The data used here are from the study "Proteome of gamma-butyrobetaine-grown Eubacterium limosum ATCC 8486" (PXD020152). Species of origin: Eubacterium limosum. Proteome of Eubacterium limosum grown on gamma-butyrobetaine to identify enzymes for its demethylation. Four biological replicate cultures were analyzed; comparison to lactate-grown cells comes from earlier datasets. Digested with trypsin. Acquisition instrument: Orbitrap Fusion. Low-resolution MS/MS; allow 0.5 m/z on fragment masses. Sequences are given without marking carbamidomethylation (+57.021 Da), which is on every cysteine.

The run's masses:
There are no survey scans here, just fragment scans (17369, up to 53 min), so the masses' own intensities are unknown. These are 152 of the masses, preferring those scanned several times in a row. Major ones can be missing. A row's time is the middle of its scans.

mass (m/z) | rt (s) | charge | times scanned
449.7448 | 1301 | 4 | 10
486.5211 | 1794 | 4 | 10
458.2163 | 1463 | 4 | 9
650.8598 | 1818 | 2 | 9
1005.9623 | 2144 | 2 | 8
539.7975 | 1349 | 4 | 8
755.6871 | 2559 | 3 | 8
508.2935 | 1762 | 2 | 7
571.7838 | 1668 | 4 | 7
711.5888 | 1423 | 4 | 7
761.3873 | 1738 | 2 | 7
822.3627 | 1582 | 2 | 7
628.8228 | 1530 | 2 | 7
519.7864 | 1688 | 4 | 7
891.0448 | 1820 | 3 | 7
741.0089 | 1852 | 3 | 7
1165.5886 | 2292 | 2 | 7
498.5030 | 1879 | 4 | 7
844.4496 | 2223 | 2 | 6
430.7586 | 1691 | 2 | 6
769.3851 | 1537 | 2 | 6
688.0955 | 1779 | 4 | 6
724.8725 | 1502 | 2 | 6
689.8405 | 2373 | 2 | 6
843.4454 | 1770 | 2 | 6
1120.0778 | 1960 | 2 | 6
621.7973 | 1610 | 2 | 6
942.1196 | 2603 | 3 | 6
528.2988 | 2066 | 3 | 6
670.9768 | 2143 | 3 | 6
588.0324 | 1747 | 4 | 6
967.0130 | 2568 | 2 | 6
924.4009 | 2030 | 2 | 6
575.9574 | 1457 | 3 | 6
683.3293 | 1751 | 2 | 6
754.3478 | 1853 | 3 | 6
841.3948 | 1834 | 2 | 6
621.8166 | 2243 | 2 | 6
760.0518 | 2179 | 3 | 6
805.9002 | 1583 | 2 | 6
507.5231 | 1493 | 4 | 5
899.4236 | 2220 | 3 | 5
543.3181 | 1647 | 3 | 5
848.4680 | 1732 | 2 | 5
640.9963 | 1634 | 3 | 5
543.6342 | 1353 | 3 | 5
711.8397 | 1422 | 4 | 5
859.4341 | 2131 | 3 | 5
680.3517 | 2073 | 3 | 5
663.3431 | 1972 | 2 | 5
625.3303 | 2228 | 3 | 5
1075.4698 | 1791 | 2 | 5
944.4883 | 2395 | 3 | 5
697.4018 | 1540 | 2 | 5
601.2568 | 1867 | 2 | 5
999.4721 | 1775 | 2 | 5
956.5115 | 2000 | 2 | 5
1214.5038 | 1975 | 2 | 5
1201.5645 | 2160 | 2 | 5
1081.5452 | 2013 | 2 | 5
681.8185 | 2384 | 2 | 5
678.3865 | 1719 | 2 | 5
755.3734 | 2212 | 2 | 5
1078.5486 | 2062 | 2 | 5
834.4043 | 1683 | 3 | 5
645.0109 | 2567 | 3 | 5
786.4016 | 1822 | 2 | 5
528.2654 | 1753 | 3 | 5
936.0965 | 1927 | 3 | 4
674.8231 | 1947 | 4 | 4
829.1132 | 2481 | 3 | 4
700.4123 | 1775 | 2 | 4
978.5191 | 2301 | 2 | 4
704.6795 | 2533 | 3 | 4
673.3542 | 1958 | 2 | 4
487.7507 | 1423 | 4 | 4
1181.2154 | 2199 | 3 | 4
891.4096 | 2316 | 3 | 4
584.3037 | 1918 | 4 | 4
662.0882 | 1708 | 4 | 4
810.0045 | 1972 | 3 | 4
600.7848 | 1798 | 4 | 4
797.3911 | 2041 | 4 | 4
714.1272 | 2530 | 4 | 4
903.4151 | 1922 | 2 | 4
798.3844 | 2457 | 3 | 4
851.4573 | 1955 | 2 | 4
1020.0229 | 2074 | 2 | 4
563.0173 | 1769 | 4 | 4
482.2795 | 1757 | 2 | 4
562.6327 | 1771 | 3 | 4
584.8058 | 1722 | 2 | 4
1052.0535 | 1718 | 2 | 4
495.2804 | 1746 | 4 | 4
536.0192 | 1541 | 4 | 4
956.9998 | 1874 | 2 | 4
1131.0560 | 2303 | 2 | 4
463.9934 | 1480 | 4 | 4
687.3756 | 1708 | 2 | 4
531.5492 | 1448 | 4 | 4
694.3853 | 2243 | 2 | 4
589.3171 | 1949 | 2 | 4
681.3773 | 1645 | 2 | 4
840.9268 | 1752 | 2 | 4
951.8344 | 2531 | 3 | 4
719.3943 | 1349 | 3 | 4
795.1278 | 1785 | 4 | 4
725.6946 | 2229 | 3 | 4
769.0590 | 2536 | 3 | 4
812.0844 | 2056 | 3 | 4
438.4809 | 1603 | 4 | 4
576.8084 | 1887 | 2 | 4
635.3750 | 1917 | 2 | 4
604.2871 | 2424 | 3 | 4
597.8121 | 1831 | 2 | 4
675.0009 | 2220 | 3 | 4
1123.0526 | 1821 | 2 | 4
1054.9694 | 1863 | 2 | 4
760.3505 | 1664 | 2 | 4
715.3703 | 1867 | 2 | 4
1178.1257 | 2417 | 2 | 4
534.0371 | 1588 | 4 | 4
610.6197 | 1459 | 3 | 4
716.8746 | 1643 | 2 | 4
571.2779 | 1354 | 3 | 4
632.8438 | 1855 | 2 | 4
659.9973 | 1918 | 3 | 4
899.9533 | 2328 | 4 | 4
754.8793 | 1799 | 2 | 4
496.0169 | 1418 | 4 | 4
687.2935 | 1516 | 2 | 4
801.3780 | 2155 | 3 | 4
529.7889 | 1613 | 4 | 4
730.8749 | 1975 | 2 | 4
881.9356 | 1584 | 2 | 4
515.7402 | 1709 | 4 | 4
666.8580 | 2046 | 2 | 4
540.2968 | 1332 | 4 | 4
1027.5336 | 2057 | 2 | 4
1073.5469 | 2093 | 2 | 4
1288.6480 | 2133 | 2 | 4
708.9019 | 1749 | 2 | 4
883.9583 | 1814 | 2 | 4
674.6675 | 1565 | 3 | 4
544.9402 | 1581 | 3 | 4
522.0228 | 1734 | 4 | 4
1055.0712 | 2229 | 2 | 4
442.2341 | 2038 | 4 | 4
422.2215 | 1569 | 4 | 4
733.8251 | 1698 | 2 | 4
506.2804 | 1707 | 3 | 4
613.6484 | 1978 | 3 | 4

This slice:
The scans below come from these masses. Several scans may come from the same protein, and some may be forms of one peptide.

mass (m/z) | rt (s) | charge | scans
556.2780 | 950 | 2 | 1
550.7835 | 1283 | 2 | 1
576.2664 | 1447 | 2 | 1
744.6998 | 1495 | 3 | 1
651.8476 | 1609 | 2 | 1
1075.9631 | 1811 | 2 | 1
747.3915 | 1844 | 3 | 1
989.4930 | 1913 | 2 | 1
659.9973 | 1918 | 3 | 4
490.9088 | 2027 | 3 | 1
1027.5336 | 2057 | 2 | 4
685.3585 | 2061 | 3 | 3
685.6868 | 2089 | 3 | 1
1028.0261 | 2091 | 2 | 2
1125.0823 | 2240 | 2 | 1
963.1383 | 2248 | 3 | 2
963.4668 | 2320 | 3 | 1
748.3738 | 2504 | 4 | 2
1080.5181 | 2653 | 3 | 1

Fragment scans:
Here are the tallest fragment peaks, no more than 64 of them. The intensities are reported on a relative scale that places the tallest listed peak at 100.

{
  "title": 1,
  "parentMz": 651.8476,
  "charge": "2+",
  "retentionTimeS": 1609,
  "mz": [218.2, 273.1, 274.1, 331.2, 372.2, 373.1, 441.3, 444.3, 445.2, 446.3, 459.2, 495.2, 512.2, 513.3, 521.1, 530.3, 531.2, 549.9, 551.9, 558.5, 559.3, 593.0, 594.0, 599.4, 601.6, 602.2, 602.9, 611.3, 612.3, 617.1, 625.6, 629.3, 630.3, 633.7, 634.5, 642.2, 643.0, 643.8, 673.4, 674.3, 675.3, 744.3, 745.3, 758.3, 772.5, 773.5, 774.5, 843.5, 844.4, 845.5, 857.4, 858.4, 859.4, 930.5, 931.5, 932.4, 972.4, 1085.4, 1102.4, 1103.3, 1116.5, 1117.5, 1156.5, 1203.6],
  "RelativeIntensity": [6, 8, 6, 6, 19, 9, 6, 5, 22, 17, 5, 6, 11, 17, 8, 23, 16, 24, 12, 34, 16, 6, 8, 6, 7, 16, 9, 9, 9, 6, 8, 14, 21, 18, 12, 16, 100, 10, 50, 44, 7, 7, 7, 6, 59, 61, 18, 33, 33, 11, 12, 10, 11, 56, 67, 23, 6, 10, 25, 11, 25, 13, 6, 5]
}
Identified fragments:
* 218.2 = y(2) +AK
* 331.2 = y(3) +L
* 446.3 = y(4) +N(+0.98)
* 674.3 = y(6) +DI
* 773.5 = y(7) +V
* 844.4 = y(8) +A
* 931.5 = y(9) +S
* 1116.5 = y(11) +GQ
* 1203.6 = y(12) +S
* 602.2 = y(12)^2
* 372.2 = b(4)
* 459.2 = b(5) +S
* 530.3 = b(6) +A
* 629.3 = b(7) +V
* 744.3 = b(8) +D
* 857.4 = b(9) +I
* 972.4 = b(10) +N(+0.98)
* 1085.4 = b(11) +L
* 1156.5 = b(12) +A
* 549.9 = y(11)-H2O^2
* 441.3 = b(5)-H2O
* 512.2 = b(6)-H2O
* 513.3 = b(6)-NH3
* 611.3 = b(7)-H2O
* 612.3 = b(7)-NH3
* 643.0 = parent-H2O^2
* 675.3 = y(6) iso1
* 774.5 = y(7) iso1
* 845.5 = y(8) iso1
* 932.4 = y(9) iso1
* 1117.5 = y(11) iso1
Sequence: VSGQSAVDIN(+0.98)LAK, probability 0.95
Source protein: Acetyl-CoA decarbonylase/synthase complex subunit delta (acsD, A0AAC9QTQ6)

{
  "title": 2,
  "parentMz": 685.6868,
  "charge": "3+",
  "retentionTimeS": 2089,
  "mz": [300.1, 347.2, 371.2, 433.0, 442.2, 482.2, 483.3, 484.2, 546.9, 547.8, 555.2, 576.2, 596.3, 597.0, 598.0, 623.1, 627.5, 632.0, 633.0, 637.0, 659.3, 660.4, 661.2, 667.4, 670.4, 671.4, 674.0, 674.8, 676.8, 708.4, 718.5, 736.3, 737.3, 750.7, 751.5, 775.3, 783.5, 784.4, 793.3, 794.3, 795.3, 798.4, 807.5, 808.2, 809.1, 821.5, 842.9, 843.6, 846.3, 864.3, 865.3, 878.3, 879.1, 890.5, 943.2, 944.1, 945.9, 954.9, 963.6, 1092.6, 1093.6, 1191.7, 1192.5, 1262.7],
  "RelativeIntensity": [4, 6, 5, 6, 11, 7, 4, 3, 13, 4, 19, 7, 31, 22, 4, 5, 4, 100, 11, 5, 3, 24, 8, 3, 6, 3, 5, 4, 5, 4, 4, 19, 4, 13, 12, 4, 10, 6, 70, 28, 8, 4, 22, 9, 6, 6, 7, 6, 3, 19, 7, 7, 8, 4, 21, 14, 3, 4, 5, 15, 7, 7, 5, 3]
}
Identified fragments:
* 347.2 = y(3) +AEK
* 576.2 = y(5) +N(+0.98)N
* 736.3 = y(6) +C
* 793.3 = y(7) +G
* 864.3 = y(8) +A
* 482.2 = y(9)^2 +V
* 637.0 = y(12)^2 +PLV
* 750.7 = y(14)^2 +DL
* 807.5 = y(15)^2 +I
* 842.9 = y(16)^2 +A
* 943.2 = y(18)^2 +EA
* 300.1 = b(3) +AVE
* 371.2 = b(4) +A
* 442.2 = b(5) +A
* 555.2 = b(6) +I
* 670.4 = b(7) +D
* 783.5 = b(8) +L
* 1092.6 = b(11) +PLV
* 546.9 = b(11)^2
* 1191.7 = b(12) +V
* 596.3 = b(12)^2
* 1262.7 = b(13) +A
* 632.0 = b(13)^2
* 660.4 = b(14)^2 +G
* 890.5 = b(18)^2
* 954.9 = b(19)^2 +E
* 775.3 = y(7)-H2O
* 671.4 = b(7) iso1
* 737.3 = y(6) iso1
* 784.4 = b(8) iso1
* 794.3 = y(7) iso1
* 865.3 = y(8) iso1
* 1093.6 = b(11) iso1
* 1192.5 = b(12) iso1
Sequence: AVEAAIDLPLVVAGCN(+0.98)NAEK, probability 0.50; alternatively AVEAAIDLPLVVAGCNN(+0.98)AEK, probability 0.45
The doubt is over which residue is modified.
Source protein: Acetyl-CoA decarbonylase/synthase complex subunit delta (acsD, A0AAC9QTQ6)

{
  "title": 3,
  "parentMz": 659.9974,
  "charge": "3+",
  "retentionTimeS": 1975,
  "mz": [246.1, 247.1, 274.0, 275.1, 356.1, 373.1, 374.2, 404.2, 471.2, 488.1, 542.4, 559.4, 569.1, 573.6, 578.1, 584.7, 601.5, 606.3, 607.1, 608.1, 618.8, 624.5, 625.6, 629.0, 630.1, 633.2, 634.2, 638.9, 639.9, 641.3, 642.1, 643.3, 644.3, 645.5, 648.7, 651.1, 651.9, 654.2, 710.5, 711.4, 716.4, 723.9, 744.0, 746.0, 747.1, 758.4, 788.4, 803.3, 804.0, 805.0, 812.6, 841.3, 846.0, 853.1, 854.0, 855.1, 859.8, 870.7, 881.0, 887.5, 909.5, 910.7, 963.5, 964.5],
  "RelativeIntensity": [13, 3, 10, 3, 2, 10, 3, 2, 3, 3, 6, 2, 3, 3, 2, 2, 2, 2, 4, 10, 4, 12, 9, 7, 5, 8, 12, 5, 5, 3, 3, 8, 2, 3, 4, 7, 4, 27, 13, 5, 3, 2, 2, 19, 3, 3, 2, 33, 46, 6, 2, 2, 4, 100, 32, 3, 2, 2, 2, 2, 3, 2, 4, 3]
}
Identified fragments:
* 404.2 = y(3) +WAK
* 643.3 = y(6) +PAA
* 758.4 = y(7) +D
* 629.0 = y(12)^2
* 710.5 = y(13)^2 +Y
* 746.0 = y(14)^2 +A
* 803.3 = y(15)^2 +D
* 853.1 = y(16)^2 +V
* 909.5 = y(17)^2 +L
* 274.0 = b(2) +CL
* 373.1 = b(3) +V
* 488.1 = b(4) +D
* 246.1 = a(2)
* 654.2 = parent-H2O^3
* 374.2 = b(3) iso1
* 644.3 = y(6) iso1
Sequence: CLVDAYGDVVKDPAAWAK, probability 0.99
Source protein: Acetyl-CoA decarbonylase/synthase complex subunit delta (acsD, A0AAC9QTQ6)

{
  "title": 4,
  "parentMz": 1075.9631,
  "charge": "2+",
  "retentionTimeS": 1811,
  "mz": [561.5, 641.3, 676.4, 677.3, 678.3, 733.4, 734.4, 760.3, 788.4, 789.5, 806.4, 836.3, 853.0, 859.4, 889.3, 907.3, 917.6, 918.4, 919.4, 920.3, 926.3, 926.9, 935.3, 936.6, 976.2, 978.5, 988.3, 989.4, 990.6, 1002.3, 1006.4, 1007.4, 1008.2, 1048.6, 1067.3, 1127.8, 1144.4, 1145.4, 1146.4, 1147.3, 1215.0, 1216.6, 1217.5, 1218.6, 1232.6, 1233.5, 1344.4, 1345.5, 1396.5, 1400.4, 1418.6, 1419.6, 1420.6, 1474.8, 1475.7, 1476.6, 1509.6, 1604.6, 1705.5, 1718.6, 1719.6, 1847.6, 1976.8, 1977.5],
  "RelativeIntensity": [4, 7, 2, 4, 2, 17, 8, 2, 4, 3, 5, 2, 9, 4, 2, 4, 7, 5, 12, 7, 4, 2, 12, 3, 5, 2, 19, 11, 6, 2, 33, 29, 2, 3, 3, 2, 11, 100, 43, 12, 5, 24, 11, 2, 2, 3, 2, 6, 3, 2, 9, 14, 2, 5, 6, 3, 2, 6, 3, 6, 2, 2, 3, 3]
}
Identified fragments:
* 676.4 = y(5)
* 733.4 = y(6) +G
* 919.4 = y(7) +W
* 1145.4 = y(9) +PE
* 1216.6 = y(10) +A
* 1345.5 = y(11) +E
* 853.0 = y(14)^2 +TEE
* 926.3 = y(15)^2 +F
* 677.3 = b(6)
* 806.4 = b(7) +E
* 935.3 = b(8) +E
* 1006.4 = b(9) +A
* 1418.6 = b(12) +PEW
* 1475.7 = b(13) +G
* 1718.6 = b(15) +N(+0.98)Q
* 1847.6 = b(16) +E
* 1976.8 = b(17) +E
* 788.4 = b(7)-H2O
* 988.3 = b(9)-H2O
* 907.3 = a(8)
* 978.5 = a(9)
* 734.4 = y(6) iso1
* 789.5 = b(7)-H2O iso1
* 920.3 = y(7) iso1
* 989.4 = b(9)-H2O iso1
* 1146.4 = y(9) iso1
* 1217.5 = y(10) iso1
* 1476.6 = b(13) iso1
* 1719.6 = b(15) iso1
Sequence: EAVFTEEEAPEWGN(+0.98)QEER, probability 0.80; alternatively EAVFTEEEAPEWGNQ(+0.98)EER, probability 0.15
The doubt is over which residue is modified.
Source protein: Acetyl-CoA decarbonylase/synthase complex subunit delta (acsD, A0AAC9QTQ6)

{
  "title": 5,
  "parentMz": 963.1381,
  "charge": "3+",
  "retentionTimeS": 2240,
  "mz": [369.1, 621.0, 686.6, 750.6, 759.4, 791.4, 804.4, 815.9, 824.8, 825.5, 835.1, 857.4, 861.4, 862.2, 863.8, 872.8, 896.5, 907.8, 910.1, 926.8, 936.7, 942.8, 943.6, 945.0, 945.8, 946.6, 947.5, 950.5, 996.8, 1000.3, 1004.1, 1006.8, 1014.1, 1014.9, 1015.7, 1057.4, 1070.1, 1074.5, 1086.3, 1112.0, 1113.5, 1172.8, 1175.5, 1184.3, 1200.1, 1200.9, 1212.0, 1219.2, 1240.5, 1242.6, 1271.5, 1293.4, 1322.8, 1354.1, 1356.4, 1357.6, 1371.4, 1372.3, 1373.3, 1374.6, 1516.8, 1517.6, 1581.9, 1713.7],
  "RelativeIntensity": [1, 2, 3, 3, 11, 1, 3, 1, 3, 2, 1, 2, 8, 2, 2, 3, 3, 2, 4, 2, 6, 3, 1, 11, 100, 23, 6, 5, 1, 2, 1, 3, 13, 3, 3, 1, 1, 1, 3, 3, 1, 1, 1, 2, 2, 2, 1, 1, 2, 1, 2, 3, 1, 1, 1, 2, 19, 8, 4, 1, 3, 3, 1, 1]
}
Identified fragments:
* 804.4 = y(7)
* 861.4 = y(8) +G
* 1516.8 = y(14)
* 824.8 = y(15)^2 +M
* 945.0 = y(17)^2 +LQ
* 1240.5 = b(12)
* 686.6 = b(13)^2 +M
* 1014.1 = b(19)^2
* 1200.1 = b(23)^2
* 1293.4 = b(24)^2 +W
* 1371.4 = b(26)^2 +GV
* 862.2 = y(8) iso1
* 1517.6 = y(14) iso1
Sequence: LAALGQNDTDLQMPIMTNVGDEAWGVK, probability 0.90
Source protein: Acetyl-CoA decarbonylase/synthase complex subunit delta (acsD, A0AAC9QTQ6)

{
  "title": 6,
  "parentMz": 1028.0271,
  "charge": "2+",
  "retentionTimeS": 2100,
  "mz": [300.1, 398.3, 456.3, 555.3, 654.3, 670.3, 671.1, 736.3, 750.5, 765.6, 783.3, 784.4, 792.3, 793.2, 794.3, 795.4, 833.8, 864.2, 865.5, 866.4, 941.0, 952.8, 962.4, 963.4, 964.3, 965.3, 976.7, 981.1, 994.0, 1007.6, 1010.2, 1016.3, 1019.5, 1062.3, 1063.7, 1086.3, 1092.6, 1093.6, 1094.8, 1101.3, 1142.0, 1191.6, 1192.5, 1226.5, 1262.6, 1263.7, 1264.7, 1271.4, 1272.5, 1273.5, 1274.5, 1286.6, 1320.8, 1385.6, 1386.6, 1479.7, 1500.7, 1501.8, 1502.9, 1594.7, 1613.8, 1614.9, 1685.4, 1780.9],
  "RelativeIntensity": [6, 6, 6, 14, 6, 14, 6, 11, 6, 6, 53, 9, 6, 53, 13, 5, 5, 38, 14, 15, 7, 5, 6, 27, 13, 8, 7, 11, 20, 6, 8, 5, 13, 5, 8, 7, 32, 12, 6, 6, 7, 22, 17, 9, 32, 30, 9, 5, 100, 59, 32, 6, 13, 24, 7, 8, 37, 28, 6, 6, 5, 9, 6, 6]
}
Identified fragments:
* 736.3 = y(6)
* 793.2 = y(7) +G
* 864.2 = y(8) +A
* 963.4 = y(9) +V
* 1062.3 = y(10) +V
* 1272.5 = y(12) +PL
* 1385.6 = y(13) +L
* 1500.7 = y(14) +D
* 1613.8 = y(15) +I
* 300.1 = b(3) +AVE
* 555.3 = b(6) +AAI
* 670.3 = b(7) +D
* 783.3 = b(8) +L
* 1092.6 = b(11) +PLV
* 1191.6 = b(12) +V
* 1262.6 = b(13) +A
* 1479.7 = b(15) +GC
* 1594.7 = b(16) +N(+0.98)
* 833.8 = y(16)-H2O^2
* 784.4 = b(8) iso1
* 794.3 = y(7) iso1
* 964.3 = y(9) iso1
* 1093.6 = b(11) iso1
* 1192.5 = b(12) iso1
* 1263.7 = b(13) iso1
* 1273.5 = y(12) iso1
* 1386.6 = y(13) iso1
* 1501.8 = y(14) iso1
Sequence: AVEAAIDLPLVVAGCN(+0.98)NAEK, probability 0.75; alternatively AVEAAIDLPLVVAGCNN(+0.98)AEK, probability 0.25
The doubt is over which residue is modified.
Source protein: Acetyl-CoA decarbonylase/synthase complex subunit delta (acsD, A0AAC9QTQ6)

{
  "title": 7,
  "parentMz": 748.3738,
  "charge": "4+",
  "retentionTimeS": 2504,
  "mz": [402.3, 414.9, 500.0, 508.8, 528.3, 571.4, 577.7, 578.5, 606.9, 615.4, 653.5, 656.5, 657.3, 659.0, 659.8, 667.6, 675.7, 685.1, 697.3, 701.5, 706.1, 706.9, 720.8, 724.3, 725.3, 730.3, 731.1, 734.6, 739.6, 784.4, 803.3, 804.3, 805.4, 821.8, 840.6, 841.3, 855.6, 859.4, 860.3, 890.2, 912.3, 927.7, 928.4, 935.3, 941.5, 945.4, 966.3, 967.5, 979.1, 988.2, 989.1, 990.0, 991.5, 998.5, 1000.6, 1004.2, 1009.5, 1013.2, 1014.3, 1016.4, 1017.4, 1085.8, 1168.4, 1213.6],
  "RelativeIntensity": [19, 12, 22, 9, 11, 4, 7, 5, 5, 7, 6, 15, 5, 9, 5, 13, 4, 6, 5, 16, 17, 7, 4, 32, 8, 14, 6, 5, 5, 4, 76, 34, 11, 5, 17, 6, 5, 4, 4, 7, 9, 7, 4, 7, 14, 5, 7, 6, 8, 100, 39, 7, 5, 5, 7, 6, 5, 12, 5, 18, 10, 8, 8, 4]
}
Identified fragments:
* 803.3 = y(6)
* 402.3 = y(6)^2
* 966.3 = y(7) +Y
* 1168.4 = y(9) +DS
* 840.6 = y(14)^2
* 988.2 = y(17)^2 +PVV
* 528.3 = b(5)
* 615.4 = b(6) +S
* 945.4 = b(10)
* 1016.4 = b(11) +A
* 508.8 = b(11)^2
* 656.5 = b(14)^2 +PVV
* 855.6 = b(18)^2
* 912.3 = b(19)^2 +L
* 1013.2 = b(21)^2 +DS
* 998.5 = b(11)-H2O
* 804.3 = y(6) iso1
* 1017.4 = b(11) iso1
Sequence: GLPFLSGEGSAPVVGVEILDSYPEDWEK, probability 0.90
Source protein: Acetyl-CoA decarbonylase/synthase complex subunit delta (acsD, A0AAC9QTQ6)

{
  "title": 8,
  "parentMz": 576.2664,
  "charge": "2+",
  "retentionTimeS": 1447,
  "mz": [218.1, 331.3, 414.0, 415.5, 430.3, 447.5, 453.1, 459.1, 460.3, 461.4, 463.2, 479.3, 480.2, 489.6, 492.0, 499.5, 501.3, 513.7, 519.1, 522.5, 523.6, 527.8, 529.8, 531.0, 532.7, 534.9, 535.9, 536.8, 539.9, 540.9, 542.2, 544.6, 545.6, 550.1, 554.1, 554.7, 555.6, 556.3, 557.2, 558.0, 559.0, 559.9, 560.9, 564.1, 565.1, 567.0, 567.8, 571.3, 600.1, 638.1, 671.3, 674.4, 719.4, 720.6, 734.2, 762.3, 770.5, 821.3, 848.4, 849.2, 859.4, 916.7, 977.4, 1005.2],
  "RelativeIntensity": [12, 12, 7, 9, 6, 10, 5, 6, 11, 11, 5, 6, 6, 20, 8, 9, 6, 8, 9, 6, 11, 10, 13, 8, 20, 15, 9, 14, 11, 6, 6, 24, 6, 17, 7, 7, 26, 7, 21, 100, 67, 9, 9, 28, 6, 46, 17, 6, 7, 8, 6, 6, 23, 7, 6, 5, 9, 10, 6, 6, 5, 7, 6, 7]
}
Identified fragments:
* 218.1 = y(2) +AK
* 331.3 = y(3) +I
* 460.3 = y(4) +E
* 719.4 = y(6) +CV
* 848.4 = y(7) +E
* 532.7 = y(9)^2 +SE
* 821.3 = b(7)
* 674.4 = b(6)-H2O
* 567.0 = parent-H2O^2
Sequence: SSEECVEIAK, probability 0.99
Source protein: Acetyl-CoA decarbonylase/synthase complex subunit delta (acsD, A0AAC9QTQ6)

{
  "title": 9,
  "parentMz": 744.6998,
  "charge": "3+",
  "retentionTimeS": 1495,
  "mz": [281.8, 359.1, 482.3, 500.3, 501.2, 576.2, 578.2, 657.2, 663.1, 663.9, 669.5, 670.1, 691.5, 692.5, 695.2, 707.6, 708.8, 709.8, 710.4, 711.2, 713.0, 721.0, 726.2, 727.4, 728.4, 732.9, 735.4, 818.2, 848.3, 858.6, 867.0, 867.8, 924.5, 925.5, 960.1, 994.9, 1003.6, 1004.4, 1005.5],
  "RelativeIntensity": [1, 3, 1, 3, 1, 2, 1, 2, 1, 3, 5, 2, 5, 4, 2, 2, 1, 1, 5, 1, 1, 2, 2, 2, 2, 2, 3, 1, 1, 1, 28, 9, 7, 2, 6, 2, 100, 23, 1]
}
Identified fragments:
* 867.0 = y(16)^2
* 924.5 = y(17)^2 +D
* 960.1 = y(18)^2 +A
* 1003.6 = y(19)^2 +S
* 669.5 = y(19)^3
* 500.3 = b(5)
* 501.2 = b(5) iso1
Sequence: LISADPNGANKSSEECVEIAK, probability 0.90
Source protein: Acetyl-CoA decarbonylase/synthase complex subunit delta (acsD, A0AAC9QTQ6)

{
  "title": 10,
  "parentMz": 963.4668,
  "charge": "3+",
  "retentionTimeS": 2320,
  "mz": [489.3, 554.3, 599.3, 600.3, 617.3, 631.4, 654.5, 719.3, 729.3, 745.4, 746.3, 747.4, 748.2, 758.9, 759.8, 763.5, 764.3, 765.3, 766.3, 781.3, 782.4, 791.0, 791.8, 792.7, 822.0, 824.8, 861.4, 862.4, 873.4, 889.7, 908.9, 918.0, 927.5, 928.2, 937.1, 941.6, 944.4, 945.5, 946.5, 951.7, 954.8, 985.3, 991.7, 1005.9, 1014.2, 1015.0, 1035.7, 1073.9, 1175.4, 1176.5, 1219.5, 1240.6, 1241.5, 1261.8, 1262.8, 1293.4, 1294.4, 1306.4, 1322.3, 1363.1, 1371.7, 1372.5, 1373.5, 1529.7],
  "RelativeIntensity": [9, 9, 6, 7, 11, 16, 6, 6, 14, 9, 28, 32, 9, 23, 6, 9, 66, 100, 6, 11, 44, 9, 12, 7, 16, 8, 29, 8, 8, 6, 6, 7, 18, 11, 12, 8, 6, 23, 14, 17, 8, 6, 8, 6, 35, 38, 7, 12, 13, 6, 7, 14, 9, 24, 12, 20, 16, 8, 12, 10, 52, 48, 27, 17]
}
Against scan 5, the neutral mass is about 0.99 Da heavier. Recurring here: scan 5's b(24)^2, b(26)^2, y(8) and y(15)^2.
Identified fragments:
* 489.3 = y(4)
* 861.4 = y(8)
* 1175.4 = y(11) +TNV
* 1306.4 = y(12) +M
* 758.9 = y(14)^2 +PI
* 824.8 = y(15)^2 +M
* 945.5 = y(17)^2 +LQ(+0.98)
* 554.3 = b(6)
* 791.8 = b(15)^2
* 1015.0 = b(19)^2
* 1293.4 = b(24)^2
* 1322.3 = b(25)^2 +G
* 1371.7 = b(26)^2 +V
* 765.3 = b(8)-H2O
* 862.4 = y(8) iso1
* 1176.5 = y(11) iso1
Sequence: LAALGQNDTDLQ(+0.98)MPIMTNVGDEAWGVK, probability 0.55; alternatively LAALGQN(+0.98)DTDLQMPIMTNVGDEAWGVK, probability 0.15; alternatively LAALGQNDTDLQMPIMTN(+0.98)VGDEAWGVK, probability 0.10
The doubt is over which residue is modified.
Source protein: Acetyl-CoA decarbonylase/synthase complex subunit delta (acsD, A0AAC9QTQ6), if the peptide is right

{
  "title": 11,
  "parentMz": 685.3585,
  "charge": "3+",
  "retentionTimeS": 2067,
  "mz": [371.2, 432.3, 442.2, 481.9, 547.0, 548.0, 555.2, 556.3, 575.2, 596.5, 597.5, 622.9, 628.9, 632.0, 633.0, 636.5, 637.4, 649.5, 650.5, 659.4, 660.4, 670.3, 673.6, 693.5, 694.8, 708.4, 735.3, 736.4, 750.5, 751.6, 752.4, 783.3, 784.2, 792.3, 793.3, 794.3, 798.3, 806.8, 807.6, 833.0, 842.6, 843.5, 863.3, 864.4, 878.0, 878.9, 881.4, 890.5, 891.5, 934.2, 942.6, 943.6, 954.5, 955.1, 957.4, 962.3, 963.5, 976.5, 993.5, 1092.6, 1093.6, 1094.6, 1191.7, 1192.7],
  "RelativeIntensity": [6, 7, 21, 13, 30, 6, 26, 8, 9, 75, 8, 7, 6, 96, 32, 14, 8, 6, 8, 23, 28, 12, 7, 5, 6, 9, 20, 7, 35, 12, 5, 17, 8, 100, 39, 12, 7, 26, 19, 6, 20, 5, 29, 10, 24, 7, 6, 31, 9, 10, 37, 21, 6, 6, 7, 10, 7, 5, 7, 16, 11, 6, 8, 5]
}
Identified fragments:
* 575.2 = y(5)
* 735.3 = y(6) +C
* 792.3 = y(7) +G
* 863.3 = y(8) +A
* 432.3 = y(8)^2
* 962.3 = y(9) +V
* 481.9 = y(9)^2
* 636.5 = y(12)^2 +PLV
* 750.5 = y(14)^2 +DL
* 806.8 = y(15)^2 +I
* 842.6 = y(16)^2 +A
* 878.0 = y(17)^2 +A
* 942.6 = y(18)^2 +E
* 371.2 = b(4)
* 442.2 = b(5) +A
* 555.2 = b(6) +I
* 670.3 = b(7) +D
* 783.3 = b(8) +L
* 993.5 = b(10) +PL
* 1092.6 = b(11) +V
* 547.0 = b(11)^2
* 1191.7 = b(12) +V
* 596.5 = b(12)^2
* 632.0 = b(13)^2 +A
* 660.4 = b(14)^2 +G
* 954.5 = b(19)^2
* 622.9 = b(13)-H2O^2
* 556.3 = b(6) iso1
* 736.4 = y(6) iso1
* 784.2 = b(8) iso1
* 793.3 = y(7) iso1
* 864.4 = y(8) iso1
* 963.5 = y(9) iso1
* 1093.6 = b(11) iso1
* 1192.7 = b(12) iso1
Sequence: AVEAAIDLPLVVAGCNNAEK, probability 0.99
Source protein: Acetyl-CoA decarbonylase/synthase complex subunit delta (acsD, A0AAC9QTQ6)

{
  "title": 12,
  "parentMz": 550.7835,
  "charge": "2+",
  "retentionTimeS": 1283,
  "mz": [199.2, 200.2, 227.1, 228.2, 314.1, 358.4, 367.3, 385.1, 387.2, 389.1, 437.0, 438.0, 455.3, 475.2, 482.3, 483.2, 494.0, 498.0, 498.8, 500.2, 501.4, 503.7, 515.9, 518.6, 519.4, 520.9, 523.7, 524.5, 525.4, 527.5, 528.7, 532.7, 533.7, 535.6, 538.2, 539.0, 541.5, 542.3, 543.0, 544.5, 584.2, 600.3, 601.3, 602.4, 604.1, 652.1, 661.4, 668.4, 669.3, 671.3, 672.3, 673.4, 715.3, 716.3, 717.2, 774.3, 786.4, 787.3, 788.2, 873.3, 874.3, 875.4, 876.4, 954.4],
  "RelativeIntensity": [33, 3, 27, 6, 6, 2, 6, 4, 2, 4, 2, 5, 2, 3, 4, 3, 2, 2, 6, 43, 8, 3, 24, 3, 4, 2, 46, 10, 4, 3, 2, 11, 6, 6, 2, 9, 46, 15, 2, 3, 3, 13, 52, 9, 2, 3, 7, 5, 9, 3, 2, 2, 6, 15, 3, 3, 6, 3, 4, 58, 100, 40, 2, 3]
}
Identified fragments:
* 389.1 = y(4)
* 601.3 = y(6) +PN(+0.98)
* 716.3 = y(7) +D
* 874.3 = y(9) +SA
* 227.1 = b(2) +LI
* 500.2 = b(5) +SAD
* 954.4 = b(10)
* 367.3 = b(4)-H2O
* 482.3 = b(5)-H2O
* 199.2 = a(2)
* 541.5 = parent-H2O^2
* 501.4 = b(5) iso1
* 602.4 = y(6) iso1
* 717.2 = y(7) iso1
* 875.4 = y(9) iso1
Sequence: LISADPN(+0.98)GANK, probability 0.95
Source protein: Acetyl-CoA decarbonylase/synthase complex subunit delta (acsD, A0AAC9QTQ6)

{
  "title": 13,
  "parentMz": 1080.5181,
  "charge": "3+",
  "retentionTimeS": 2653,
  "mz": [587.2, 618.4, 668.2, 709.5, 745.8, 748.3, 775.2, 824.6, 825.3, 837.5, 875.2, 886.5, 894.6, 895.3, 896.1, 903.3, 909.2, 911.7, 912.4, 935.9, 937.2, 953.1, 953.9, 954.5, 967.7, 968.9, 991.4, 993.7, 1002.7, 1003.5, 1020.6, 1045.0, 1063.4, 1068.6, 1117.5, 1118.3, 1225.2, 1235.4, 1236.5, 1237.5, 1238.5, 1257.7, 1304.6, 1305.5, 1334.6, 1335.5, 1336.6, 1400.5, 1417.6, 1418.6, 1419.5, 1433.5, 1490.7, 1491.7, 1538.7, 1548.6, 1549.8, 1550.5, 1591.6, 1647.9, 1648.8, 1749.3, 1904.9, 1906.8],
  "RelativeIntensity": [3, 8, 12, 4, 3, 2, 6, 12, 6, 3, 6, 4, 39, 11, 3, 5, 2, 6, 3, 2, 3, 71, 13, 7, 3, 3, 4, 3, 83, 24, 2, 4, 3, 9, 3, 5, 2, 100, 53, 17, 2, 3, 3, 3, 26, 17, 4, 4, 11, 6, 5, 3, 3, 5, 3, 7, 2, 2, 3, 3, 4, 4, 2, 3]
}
Identified fragments: no assignments
Sequence: unidentified

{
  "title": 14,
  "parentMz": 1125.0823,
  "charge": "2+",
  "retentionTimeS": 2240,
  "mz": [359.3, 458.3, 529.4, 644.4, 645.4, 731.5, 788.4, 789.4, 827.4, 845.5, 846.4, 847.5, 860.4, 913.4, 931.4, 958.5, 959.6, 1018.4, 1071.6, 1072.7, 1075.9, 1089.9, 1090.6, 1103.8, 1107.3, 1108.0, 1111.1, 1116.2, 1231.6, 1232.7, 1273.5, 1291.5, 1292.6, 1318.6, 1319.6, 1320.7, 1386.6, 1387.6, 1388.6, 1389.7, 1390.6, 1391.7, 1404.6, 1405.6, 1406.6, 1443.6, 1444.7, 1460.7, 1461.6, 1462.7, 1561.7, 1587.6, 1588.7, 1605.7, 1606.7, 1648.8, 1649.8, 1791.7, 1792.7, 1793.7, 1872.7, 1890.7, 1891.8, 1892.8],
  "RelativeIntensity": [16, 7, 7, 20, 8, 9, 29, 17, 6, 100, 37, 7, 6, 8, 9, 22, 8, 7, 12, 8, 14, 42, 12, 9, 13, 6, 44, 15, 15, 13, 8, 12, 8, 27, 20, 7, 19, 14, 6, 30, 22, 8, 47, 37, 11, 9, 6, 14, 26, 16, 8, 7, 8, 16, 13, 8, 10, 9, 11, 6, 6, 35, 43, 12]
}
Identified fragments:
* 359.3 = y(3) +IVK
* 458.3 = y(4) +V
* 529.4 = y(5) +A
* 644.4 = y(6) +N(+0.98)
* 731.5 = y(7) +S
* 788.4 = y(8) +G
* 845.5 = y(9) +G
* 958.5 = y(10) +I
* 1071.6 = y(11) +L
* 1231.6 = y(12) +C
* 1318.6 = y(13) +S
* 1389.7 = y(14) +A
* 1460.7 = y(15) +A
* 1561.7 = y(16) +T
* 1648.8 = y(17) +S
* 860.4 = b(9)
* 931.4 = b(10) +A
* 1018.4 = b(11) +S
* 1291.5 = b(13) +CL
* 1404.6 = b(14) +I
* 1461.6 = b(15) +G
* 1605.7 = b(17) +GS
* 1791.7 = b(19) +N(+0.98)A
* 1890.7 = b(20) +V
* 827.4 = y(9)-H2O
* 913.4 = b(10)-H2O
* 1273.5 = b(13)-H2O
* 1386.6 = b(14)-H2O
* 1443.6 = b(15)-H2O
* 1587.6 = b(17)-H2O
* 1116.2 = parent-H2O^2
* 645.4 = y(6) iso1
* 846.4 = y(9) iso1
* 959.6 = y(10) iso1
* 1072.7 = y(11) iso1
* 1232.7 = y(12) iso1
* 1292.6 = b(13) iso1
* 1319.6 = y(13) iso1
* 1387.6 = b(14)-H2O iso1
* 1390.6 = y(14) iso1
* 1405.6 = b(14) iso1
* 1462.7 = b(15) iso1
* 1606.7 = b(17) iso1
* 1649.8 = y(17) iso1
* 1792.7 = b(19) iso1
* 1891.8 = b(20) iso1
Sequence: GIAMEVSTAASCLIGGSN(+0.98)AVIVK, probability 0.98
Source protein: Acetyl-CoA decarbonylase/synthase complex subunit delta (acsD, A0AAC9QTQ6)

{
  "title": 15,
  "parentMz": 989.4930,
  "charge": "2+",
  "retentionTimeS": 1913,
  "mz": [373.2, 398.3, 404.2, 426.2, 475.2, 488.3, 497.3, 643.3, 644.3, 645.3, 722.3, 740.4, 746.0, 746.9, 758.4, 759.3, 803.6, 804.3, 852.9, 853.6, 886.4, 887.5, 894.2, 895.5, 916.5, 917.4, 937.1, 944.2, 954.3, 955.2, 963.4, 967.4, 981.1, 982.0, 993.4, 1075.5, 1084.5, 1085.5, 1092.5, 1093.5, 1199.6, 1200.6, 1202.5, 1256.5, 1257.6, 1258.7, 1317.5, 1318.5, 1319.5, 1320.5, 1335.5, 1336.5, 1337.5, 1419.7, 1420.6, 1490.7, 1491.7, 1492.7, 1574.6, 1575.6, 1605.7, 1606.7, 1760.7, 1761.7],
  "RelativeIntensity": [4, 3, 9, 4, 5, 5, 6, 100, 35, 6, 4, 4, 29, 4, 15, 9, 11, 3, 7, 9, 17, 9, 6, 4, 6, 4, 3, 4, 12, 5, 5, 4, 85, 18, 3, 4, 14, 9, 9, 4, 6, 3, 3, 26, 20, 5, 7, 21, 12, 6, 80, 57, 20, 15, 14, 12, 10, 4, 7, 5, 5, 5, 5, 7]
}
The same neutral mass as scan 3, in a different charge state. Recurring here: scan 3's b(3), b(4), y(3), y(6), y(7), y(14)^2, y(15)^2 and y(16)^2.
Identified fragments:
* 404.2 = y(3) +WAK
* 475.2 = y(4) +A
* 643.3 = y(6) +PA
* 758.4 = y(7) +D
* 886.4 = y(8) +K
* 1084.5 = y(10) +VV
* 1199.6 = y(11) +D
* 1256.5 = y(12) +G
* 1419.7 = y(13) +Y
* 1490.7 = y(14) +A
* 746.0 = y(14)^2
* 1605.7 = y(15) +D
* 803.6 = y(15)^2
* 852.9 = y(16)^2 +V
* 373.2 = b(3) +CLV
* 488.3 = b(4) +D
* 722.3 = b(6) +AY
* 894.2 = b(8) +GD
* 993.4 = b(9) +V
* 1092.5 = b(10) +V
* 1335.5 = b(12) +KD
* 1574.6 = b(15) +PAA
* 1760.7 = b(16) +W
* 916.5 = b(17)^2 +A
* 740.4 = y(7)-H2O
* 967.4 = y(9)-H2O
* 1075.5 = b(10)-NH3
* 1202.5 = b(11)-H2O
* 1317.5 = b(12)-H2O
* 1318.5 = b(12)-NH3
* 644.3 = y(6) iso1
* 759.3 = y(7) iso1
* 887.5 = y(8) iso1
* 1085.5 = y(10) iso1
* 1093.5 = b(10) iso1
* 1200.6 = y(11) iso1
* 1257.6 = y(12) iso1
* 1319.5 = b(12)-NH3 iso1
* 1336.5 = b(12) iso1
* 1420.6 = y(13) iso1
* 1491.7 = y(14) iso1
* 1575.6 = b(15) iso1
* 1606.7 = y(15) iso1
* 1761.7 = b(16) iso1
Sequence: CLVDAYGDVVKDPAAWAK, probability 0.99
Source protein: Acetyl-CoA decarbonylase/synthase complex subunit delta (acsD, A0AAC9QTQ6)

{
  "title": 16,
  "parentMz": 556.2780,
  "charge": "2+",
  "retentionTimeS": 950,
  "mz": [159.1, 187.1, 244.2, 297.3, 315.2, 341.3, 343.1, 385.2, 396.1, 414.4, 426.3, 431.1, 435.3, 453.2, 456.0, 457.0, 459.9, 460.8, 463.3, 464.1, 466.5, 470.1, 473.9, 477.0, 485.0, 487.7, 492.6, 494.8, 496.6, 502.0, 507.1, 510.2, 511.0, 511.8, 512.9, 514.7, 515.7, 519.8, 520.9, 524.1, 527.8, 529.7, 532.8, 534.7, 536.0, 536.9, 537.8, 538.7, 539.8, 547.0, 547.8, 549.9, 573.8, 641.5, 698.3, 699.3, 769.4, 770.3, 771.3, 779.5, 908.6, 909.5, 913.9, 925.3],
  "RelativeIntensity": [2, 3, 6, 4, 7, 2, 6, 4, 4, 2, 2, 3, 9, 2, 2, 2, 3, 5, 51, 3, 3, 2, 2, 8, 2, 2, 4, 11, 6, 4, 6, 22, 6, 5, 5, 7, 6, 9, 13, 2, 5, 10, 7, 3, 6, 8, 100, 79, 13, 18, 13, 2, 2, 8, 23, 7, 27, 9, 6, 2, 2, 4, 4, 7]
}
Identified fragments:
* 341.3 = y(3) +GHK
* 641.5 = y(6) +NAD
* 698.3 = y(7) +G
* 769.4 = y(8) +A
* 463.3 = y(10)^2 +GV
* 187.1 = b(2) +SV
* 244.2 = b(3) +G
* 343.1 = b(4) +V
* 414.4 = b(5) +A
* 510.2 = y(5)-NH3
* 396.1 = b(5)-H2O
* 453.2 = b(6)-H2O
* 159.1 = a(2)
* 315.2 = a(4)
* 511.0 = y(5)-NH3 iso1
* 699.3 = y(7) iso1
* 770.3 = y(8) iso1
Sequence: SVGVAGNADGHK, probability 0.99
Source protein: Acetyl-CoA decarbonylase/synthase complex subunit delta (acsD, A0AAC9QTQ6)

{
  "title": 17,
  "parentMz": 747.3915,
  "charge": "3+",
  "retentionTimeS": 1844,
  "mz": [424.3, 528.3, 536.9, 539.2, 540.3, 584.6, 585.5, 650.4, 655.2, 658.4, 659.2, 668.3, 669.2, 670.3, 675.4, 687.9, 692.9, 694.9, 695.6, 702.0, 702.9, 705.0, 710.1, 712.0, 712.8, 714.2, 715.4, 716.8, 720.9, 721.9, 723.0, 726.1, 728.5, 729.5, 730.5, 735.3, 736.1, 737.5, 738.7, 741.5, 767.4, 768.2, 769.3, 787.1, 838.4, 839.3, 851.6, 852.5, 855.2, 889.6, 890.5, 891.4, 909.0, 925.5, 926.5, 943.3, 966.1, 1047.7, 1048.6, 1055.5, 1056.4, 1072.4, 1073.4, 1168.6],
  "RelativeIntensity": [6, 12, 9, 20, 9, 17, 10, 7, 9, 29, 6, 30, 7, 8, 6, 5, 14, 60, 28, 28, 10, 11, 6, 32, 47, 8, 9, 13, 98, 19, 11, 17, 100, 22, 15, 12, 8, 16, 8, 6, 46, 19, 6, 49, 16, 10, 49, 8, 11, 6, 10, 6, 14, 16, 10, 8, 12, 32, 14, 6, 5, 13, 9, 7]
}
Identified fragments:
* 424.3 = y(3) +NYK
* 539.2 = y(4) +D
* 668.3 = y(5) +E
* 767.4 = y(6) +V
* 838.4 = y(7) +A
* 925.5 = y(8) +S
* 1072.4 = y(9) +F
* 536.9 = y(9)^2
* 735.3 = y(13)^2
* 528.3 = b(11)^2
* 1168.6 = b(12) +L
* 658.4 = b(13)^2 +F
* 702.0 = b(14)^2 +S
* 737.5 = b(15)^2 +A
* 787.1 = b(16)^2 +V
* 851.6 = b(17)^2 +E
* 909.0 = b(18)^2 +D
* 966.1 = b(19)^2 +N
* 1047.7 = b(20)^2 +Y
* 692.9 = b(14)-H2O^2
* 728.5 = b(15)-H2O^2
* 741.5 = parent-H2O^3
* 540.3 = y(4) iso1
* 669.2 = y(5) iso1
* 768.2 = y(6) iso1
* 839.3 = y(7) iso1
* 926.5 = y(8) iso1
* 1073.4 = y(9) iso1
Sequence: VSQALSGKNAVLFSAVEDNYK, probability 0.99
Source protein: Acetyl-CoA decarbonylase/synthase complex subunit delta (acsD, A0AAC9QTQ6)

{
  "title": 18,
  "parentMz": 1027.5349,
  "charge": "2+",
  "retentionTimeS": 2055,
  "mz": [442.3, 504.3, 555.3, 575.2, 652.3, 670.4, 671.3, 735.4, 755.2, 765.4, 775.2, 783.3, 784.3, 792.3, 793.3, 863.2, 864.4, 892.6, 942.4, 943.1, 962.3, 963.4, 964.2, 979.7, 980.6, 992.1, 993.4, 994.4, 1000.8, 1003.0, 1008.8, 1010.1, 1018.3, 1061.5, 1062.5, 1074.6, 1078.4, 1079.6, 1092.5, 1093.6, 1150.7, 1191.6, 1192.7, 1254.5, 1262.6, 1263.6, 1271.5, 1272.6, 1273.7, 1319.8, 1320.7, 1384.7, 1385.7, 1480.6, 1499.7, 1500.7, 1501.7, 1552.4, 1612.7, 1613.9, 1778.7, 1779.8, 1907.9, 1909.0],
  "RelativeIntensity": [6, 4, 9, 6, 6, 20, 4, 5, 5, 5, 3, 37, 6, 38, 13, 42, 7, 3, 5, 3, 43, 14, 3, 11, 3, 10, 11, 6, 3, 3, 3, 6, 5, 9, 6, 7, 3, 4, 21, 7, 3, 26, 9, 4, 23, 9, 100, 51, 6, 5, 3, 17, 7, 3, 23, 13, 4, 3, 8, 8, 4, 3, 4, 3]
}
Same neutral mass as scan 11, in a different charge state and at about the same time. Recurring here: scan 11's b(11), b(12), y(5), y(6), y(7), y(8), y(9) and y(18)^2.
Identified fragments:
* 575.2 = y(5)
* 735.4 = y(6) +C
* 792.3 = y(7) +G
* 863.2 = y(8) +A
* 962.3 = y(9) +V
* 1061.5 = y(10) +V
* 1271.5 = y(12) +PL
* 1384.7 = y(13) +L
* 1499.7 = y(14) +D
* 1612.7 = y(15) +I
* 942.4 = y(18)^2 +EAA
* 992.1 = y(19)^2 +V
* 442.3 = b(5)
* 555.3 = b(6) +I
* 670.4 = b(7) +D
* 783.3 = b(8) +L
* 993.4 = b(10) +PL
* 1092.5 = b(11) +V
* 1191.6 = b(12) +V
* 1262.6 = b(13) +A
* 1319.8 = b(14) +G
* 1778.7 = b(18)
* 1907.9 = b(19) +E
* 775.2 = y(7)-NH3
* 1254.5 = y(12)-NH3
* 652.3 = b(7)-H2O
* 765.4 = b(8)-H2O
* 1074.6 = b(11)-H2O
* 671.3 = b(7) iso1
* 784.3 = b(8) iso1
* 793.3 = y(7) iso1
* 864.4 = y(8) iso1
* 963.4 = y(9) iso1
* 994.4 = b(10) iso1
* 1062.5 = y(10) iso1
* 1093.6 = b(11) iso1
* 1192.7 = b(12) iso1
* 1263.6 = b(13) iso1
* 1272.6 = y(12) iso1
* 1320.7 = b(14) iso1
* 1385.7 = y(13) iso1
* 1500.7 = y(14) iso1
* 1613.9 = y(15) iso1
* 1779.8 = b(18) iso1
* 1909.0 = b(19) iso1
Sequence: AVEAAIDLPLVVAGCNNAEK, probability 0.99
Source protein: Acetyl-CoA decarbonylase/synthase complex subunit delta (acsD, A0AAC9QTQ6)

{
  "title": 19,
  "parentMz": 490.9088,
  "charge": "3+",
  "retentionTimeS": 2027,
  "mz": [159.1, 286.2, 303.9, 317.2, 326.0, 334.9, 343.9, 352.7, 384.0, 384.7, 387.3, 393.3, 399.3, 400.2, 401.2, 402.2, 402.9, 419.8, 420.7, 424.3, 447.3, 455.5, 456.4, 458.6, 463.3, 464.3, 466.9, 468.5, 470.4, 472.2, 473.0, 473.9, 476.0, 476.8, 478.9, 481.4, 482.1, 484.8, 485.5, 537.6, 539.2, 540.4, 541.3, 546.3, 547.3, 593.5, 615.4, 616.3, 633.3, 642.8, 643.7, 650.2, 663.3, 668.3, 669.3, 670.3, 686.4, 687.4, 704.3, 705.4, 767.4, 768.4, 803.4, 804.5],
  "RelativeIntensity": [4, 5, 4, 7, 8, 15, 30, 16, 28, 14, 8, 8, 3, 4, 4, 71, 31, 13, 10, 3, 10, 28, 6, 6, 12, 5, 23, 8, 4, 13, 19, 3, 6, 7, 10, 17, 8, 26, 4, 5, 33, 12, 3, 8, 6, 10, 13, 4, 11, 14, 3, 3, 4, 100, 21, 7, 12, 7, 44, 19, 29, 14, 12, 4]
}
Against scan 17, the neutral mass is about 769.45 Da lighter. Recurring here: that scan's y(3), y(4), y(5) and y(6). Moved by the same mass, divided by the ion's charge: scan 17's b(12) to 399.3 (b(4) here), b(14)^2 to 317.2 (b(6)^2 here), b(15)^2 to 352.7 (b(7)^2 here), b(16)^2 to 402.2 (b(8)^2 here), b(17)^2 to 466.9 (b(9)^2 here).
Identified fragments:
* 424.3 = y(3) +NYK
* 539.2 = y(4) +D
* 668.3 = y(5) +E
* 334.9 = y(5)^2
* 767.4 = y(6) +V
* 384.0 = y(6)^2
* 419.8 = y(7)^2 +A
* 463.3 = y(8)^2 +S
* 593.5 = y(10)^2 +LF
* 642.8 = y(11)^2 +V
* 286.2 = b(3) +N(+0.98)AV
* 399.3 = b(4) +L
* 546.3 = b(5) +F
* 633.3 = b(6) +S
* 317.2 = b(6)^2
* 704.3 = b(7) +A
* 352.7 = b(7)^2
* 803.4 = b(8) +V
* 402.2 = b(8)^2
* 466.9 = b(9)^2 +E
* 650.2 = y(5)-H2O
* 686.4 = b(7)-H2O
* 343.9 = b(7)-H2O^2
* 159.1 = a(2)
* 540.4 = y(4) iso1
* 669.3 = y(5) iso1
* 705.4 = b(7) iso1
* 768.4 = y(6) iso1
* 804.5 = b(8) iso1
Sequence: N(+0.98)AVLFSAVEDNYK, probability 0.98
Source protein: Acetyl-CoA decarbonylase/synthase complex subunit delta (acsD, A0AAC9QTQ6)

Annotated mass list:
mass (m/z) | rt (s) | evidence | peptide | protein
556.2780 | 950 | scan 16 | SVGVAGNADGHK | acsD
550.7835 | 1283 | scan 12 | LISADPN(+0.98)GANK | acsD
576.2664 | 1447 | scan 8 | SSEECVEIAK | acsD
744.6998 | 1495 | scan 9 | LISADPNGANKSSEECVEIAK | acsD
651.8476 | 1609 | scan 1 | VSGQSAVDIN(+0.98)LAK | acsD
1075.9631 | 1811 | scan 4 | EAVFTEEEAPEWGN(+0.98)QEER (site uncertain) | acsD
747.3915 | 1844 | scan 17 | VSQALSGKNAVLFSAVEDNYK | acsD
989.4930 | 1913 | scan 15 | CLVDAYGDVVKDPAAWAK | acsD
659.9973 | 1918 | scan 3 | CLVDAYGDVVKDPAAWAK | acsD
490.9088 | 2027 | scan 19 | N(+0.98)AVLFSAVEDNYK | acsD
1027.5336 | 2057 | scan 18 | AVEAAIDLPLVVAGCNNAEK | acsD
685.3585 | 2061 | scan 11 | AVEAAIDLPLVVAGCNNAEK | acsD
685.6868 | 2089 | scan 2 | AVEAAIDLPLVVAGCN(+0.98)NAEK (site uncertain) | acsD
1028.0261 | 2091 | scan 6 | AVEAAIDLPLVVAGCN(+0.98)NAEK (site uncertain) | acsD
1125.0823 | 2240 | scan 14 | GIAMEVSTAASCLIGGSN(+0.98)AVIVK | acsD
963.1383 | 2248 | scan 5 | LAALGQNDTDLQMPIMTNVGDEAWGVK | acsD
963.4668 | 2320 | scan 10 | LAALGQNDTDLQ(+0.98)MPIMTNVGDEAWGVK (uncertain) | acsD, if the peptide is right
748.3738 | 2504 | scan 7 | GLPFLSGEGSAPVVGVEILDSYPEDWEK | acsD
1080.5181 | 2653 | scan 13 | unassigned | -

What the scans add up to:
- Scans 1, 2, 3, 4, 5, 6, 7, 8, 9, 11, 12, 14, 15, 16, 17, 18 and 19: 13 peptides of Acetyl-CoA decarbonylase/synthase complex subunit delta (acsD, A0AAC9QTQ6). These scans cover residues 33-78, 93-133, 141-186 and 227-294 of its 311 residues. Scan 10 may belong here too.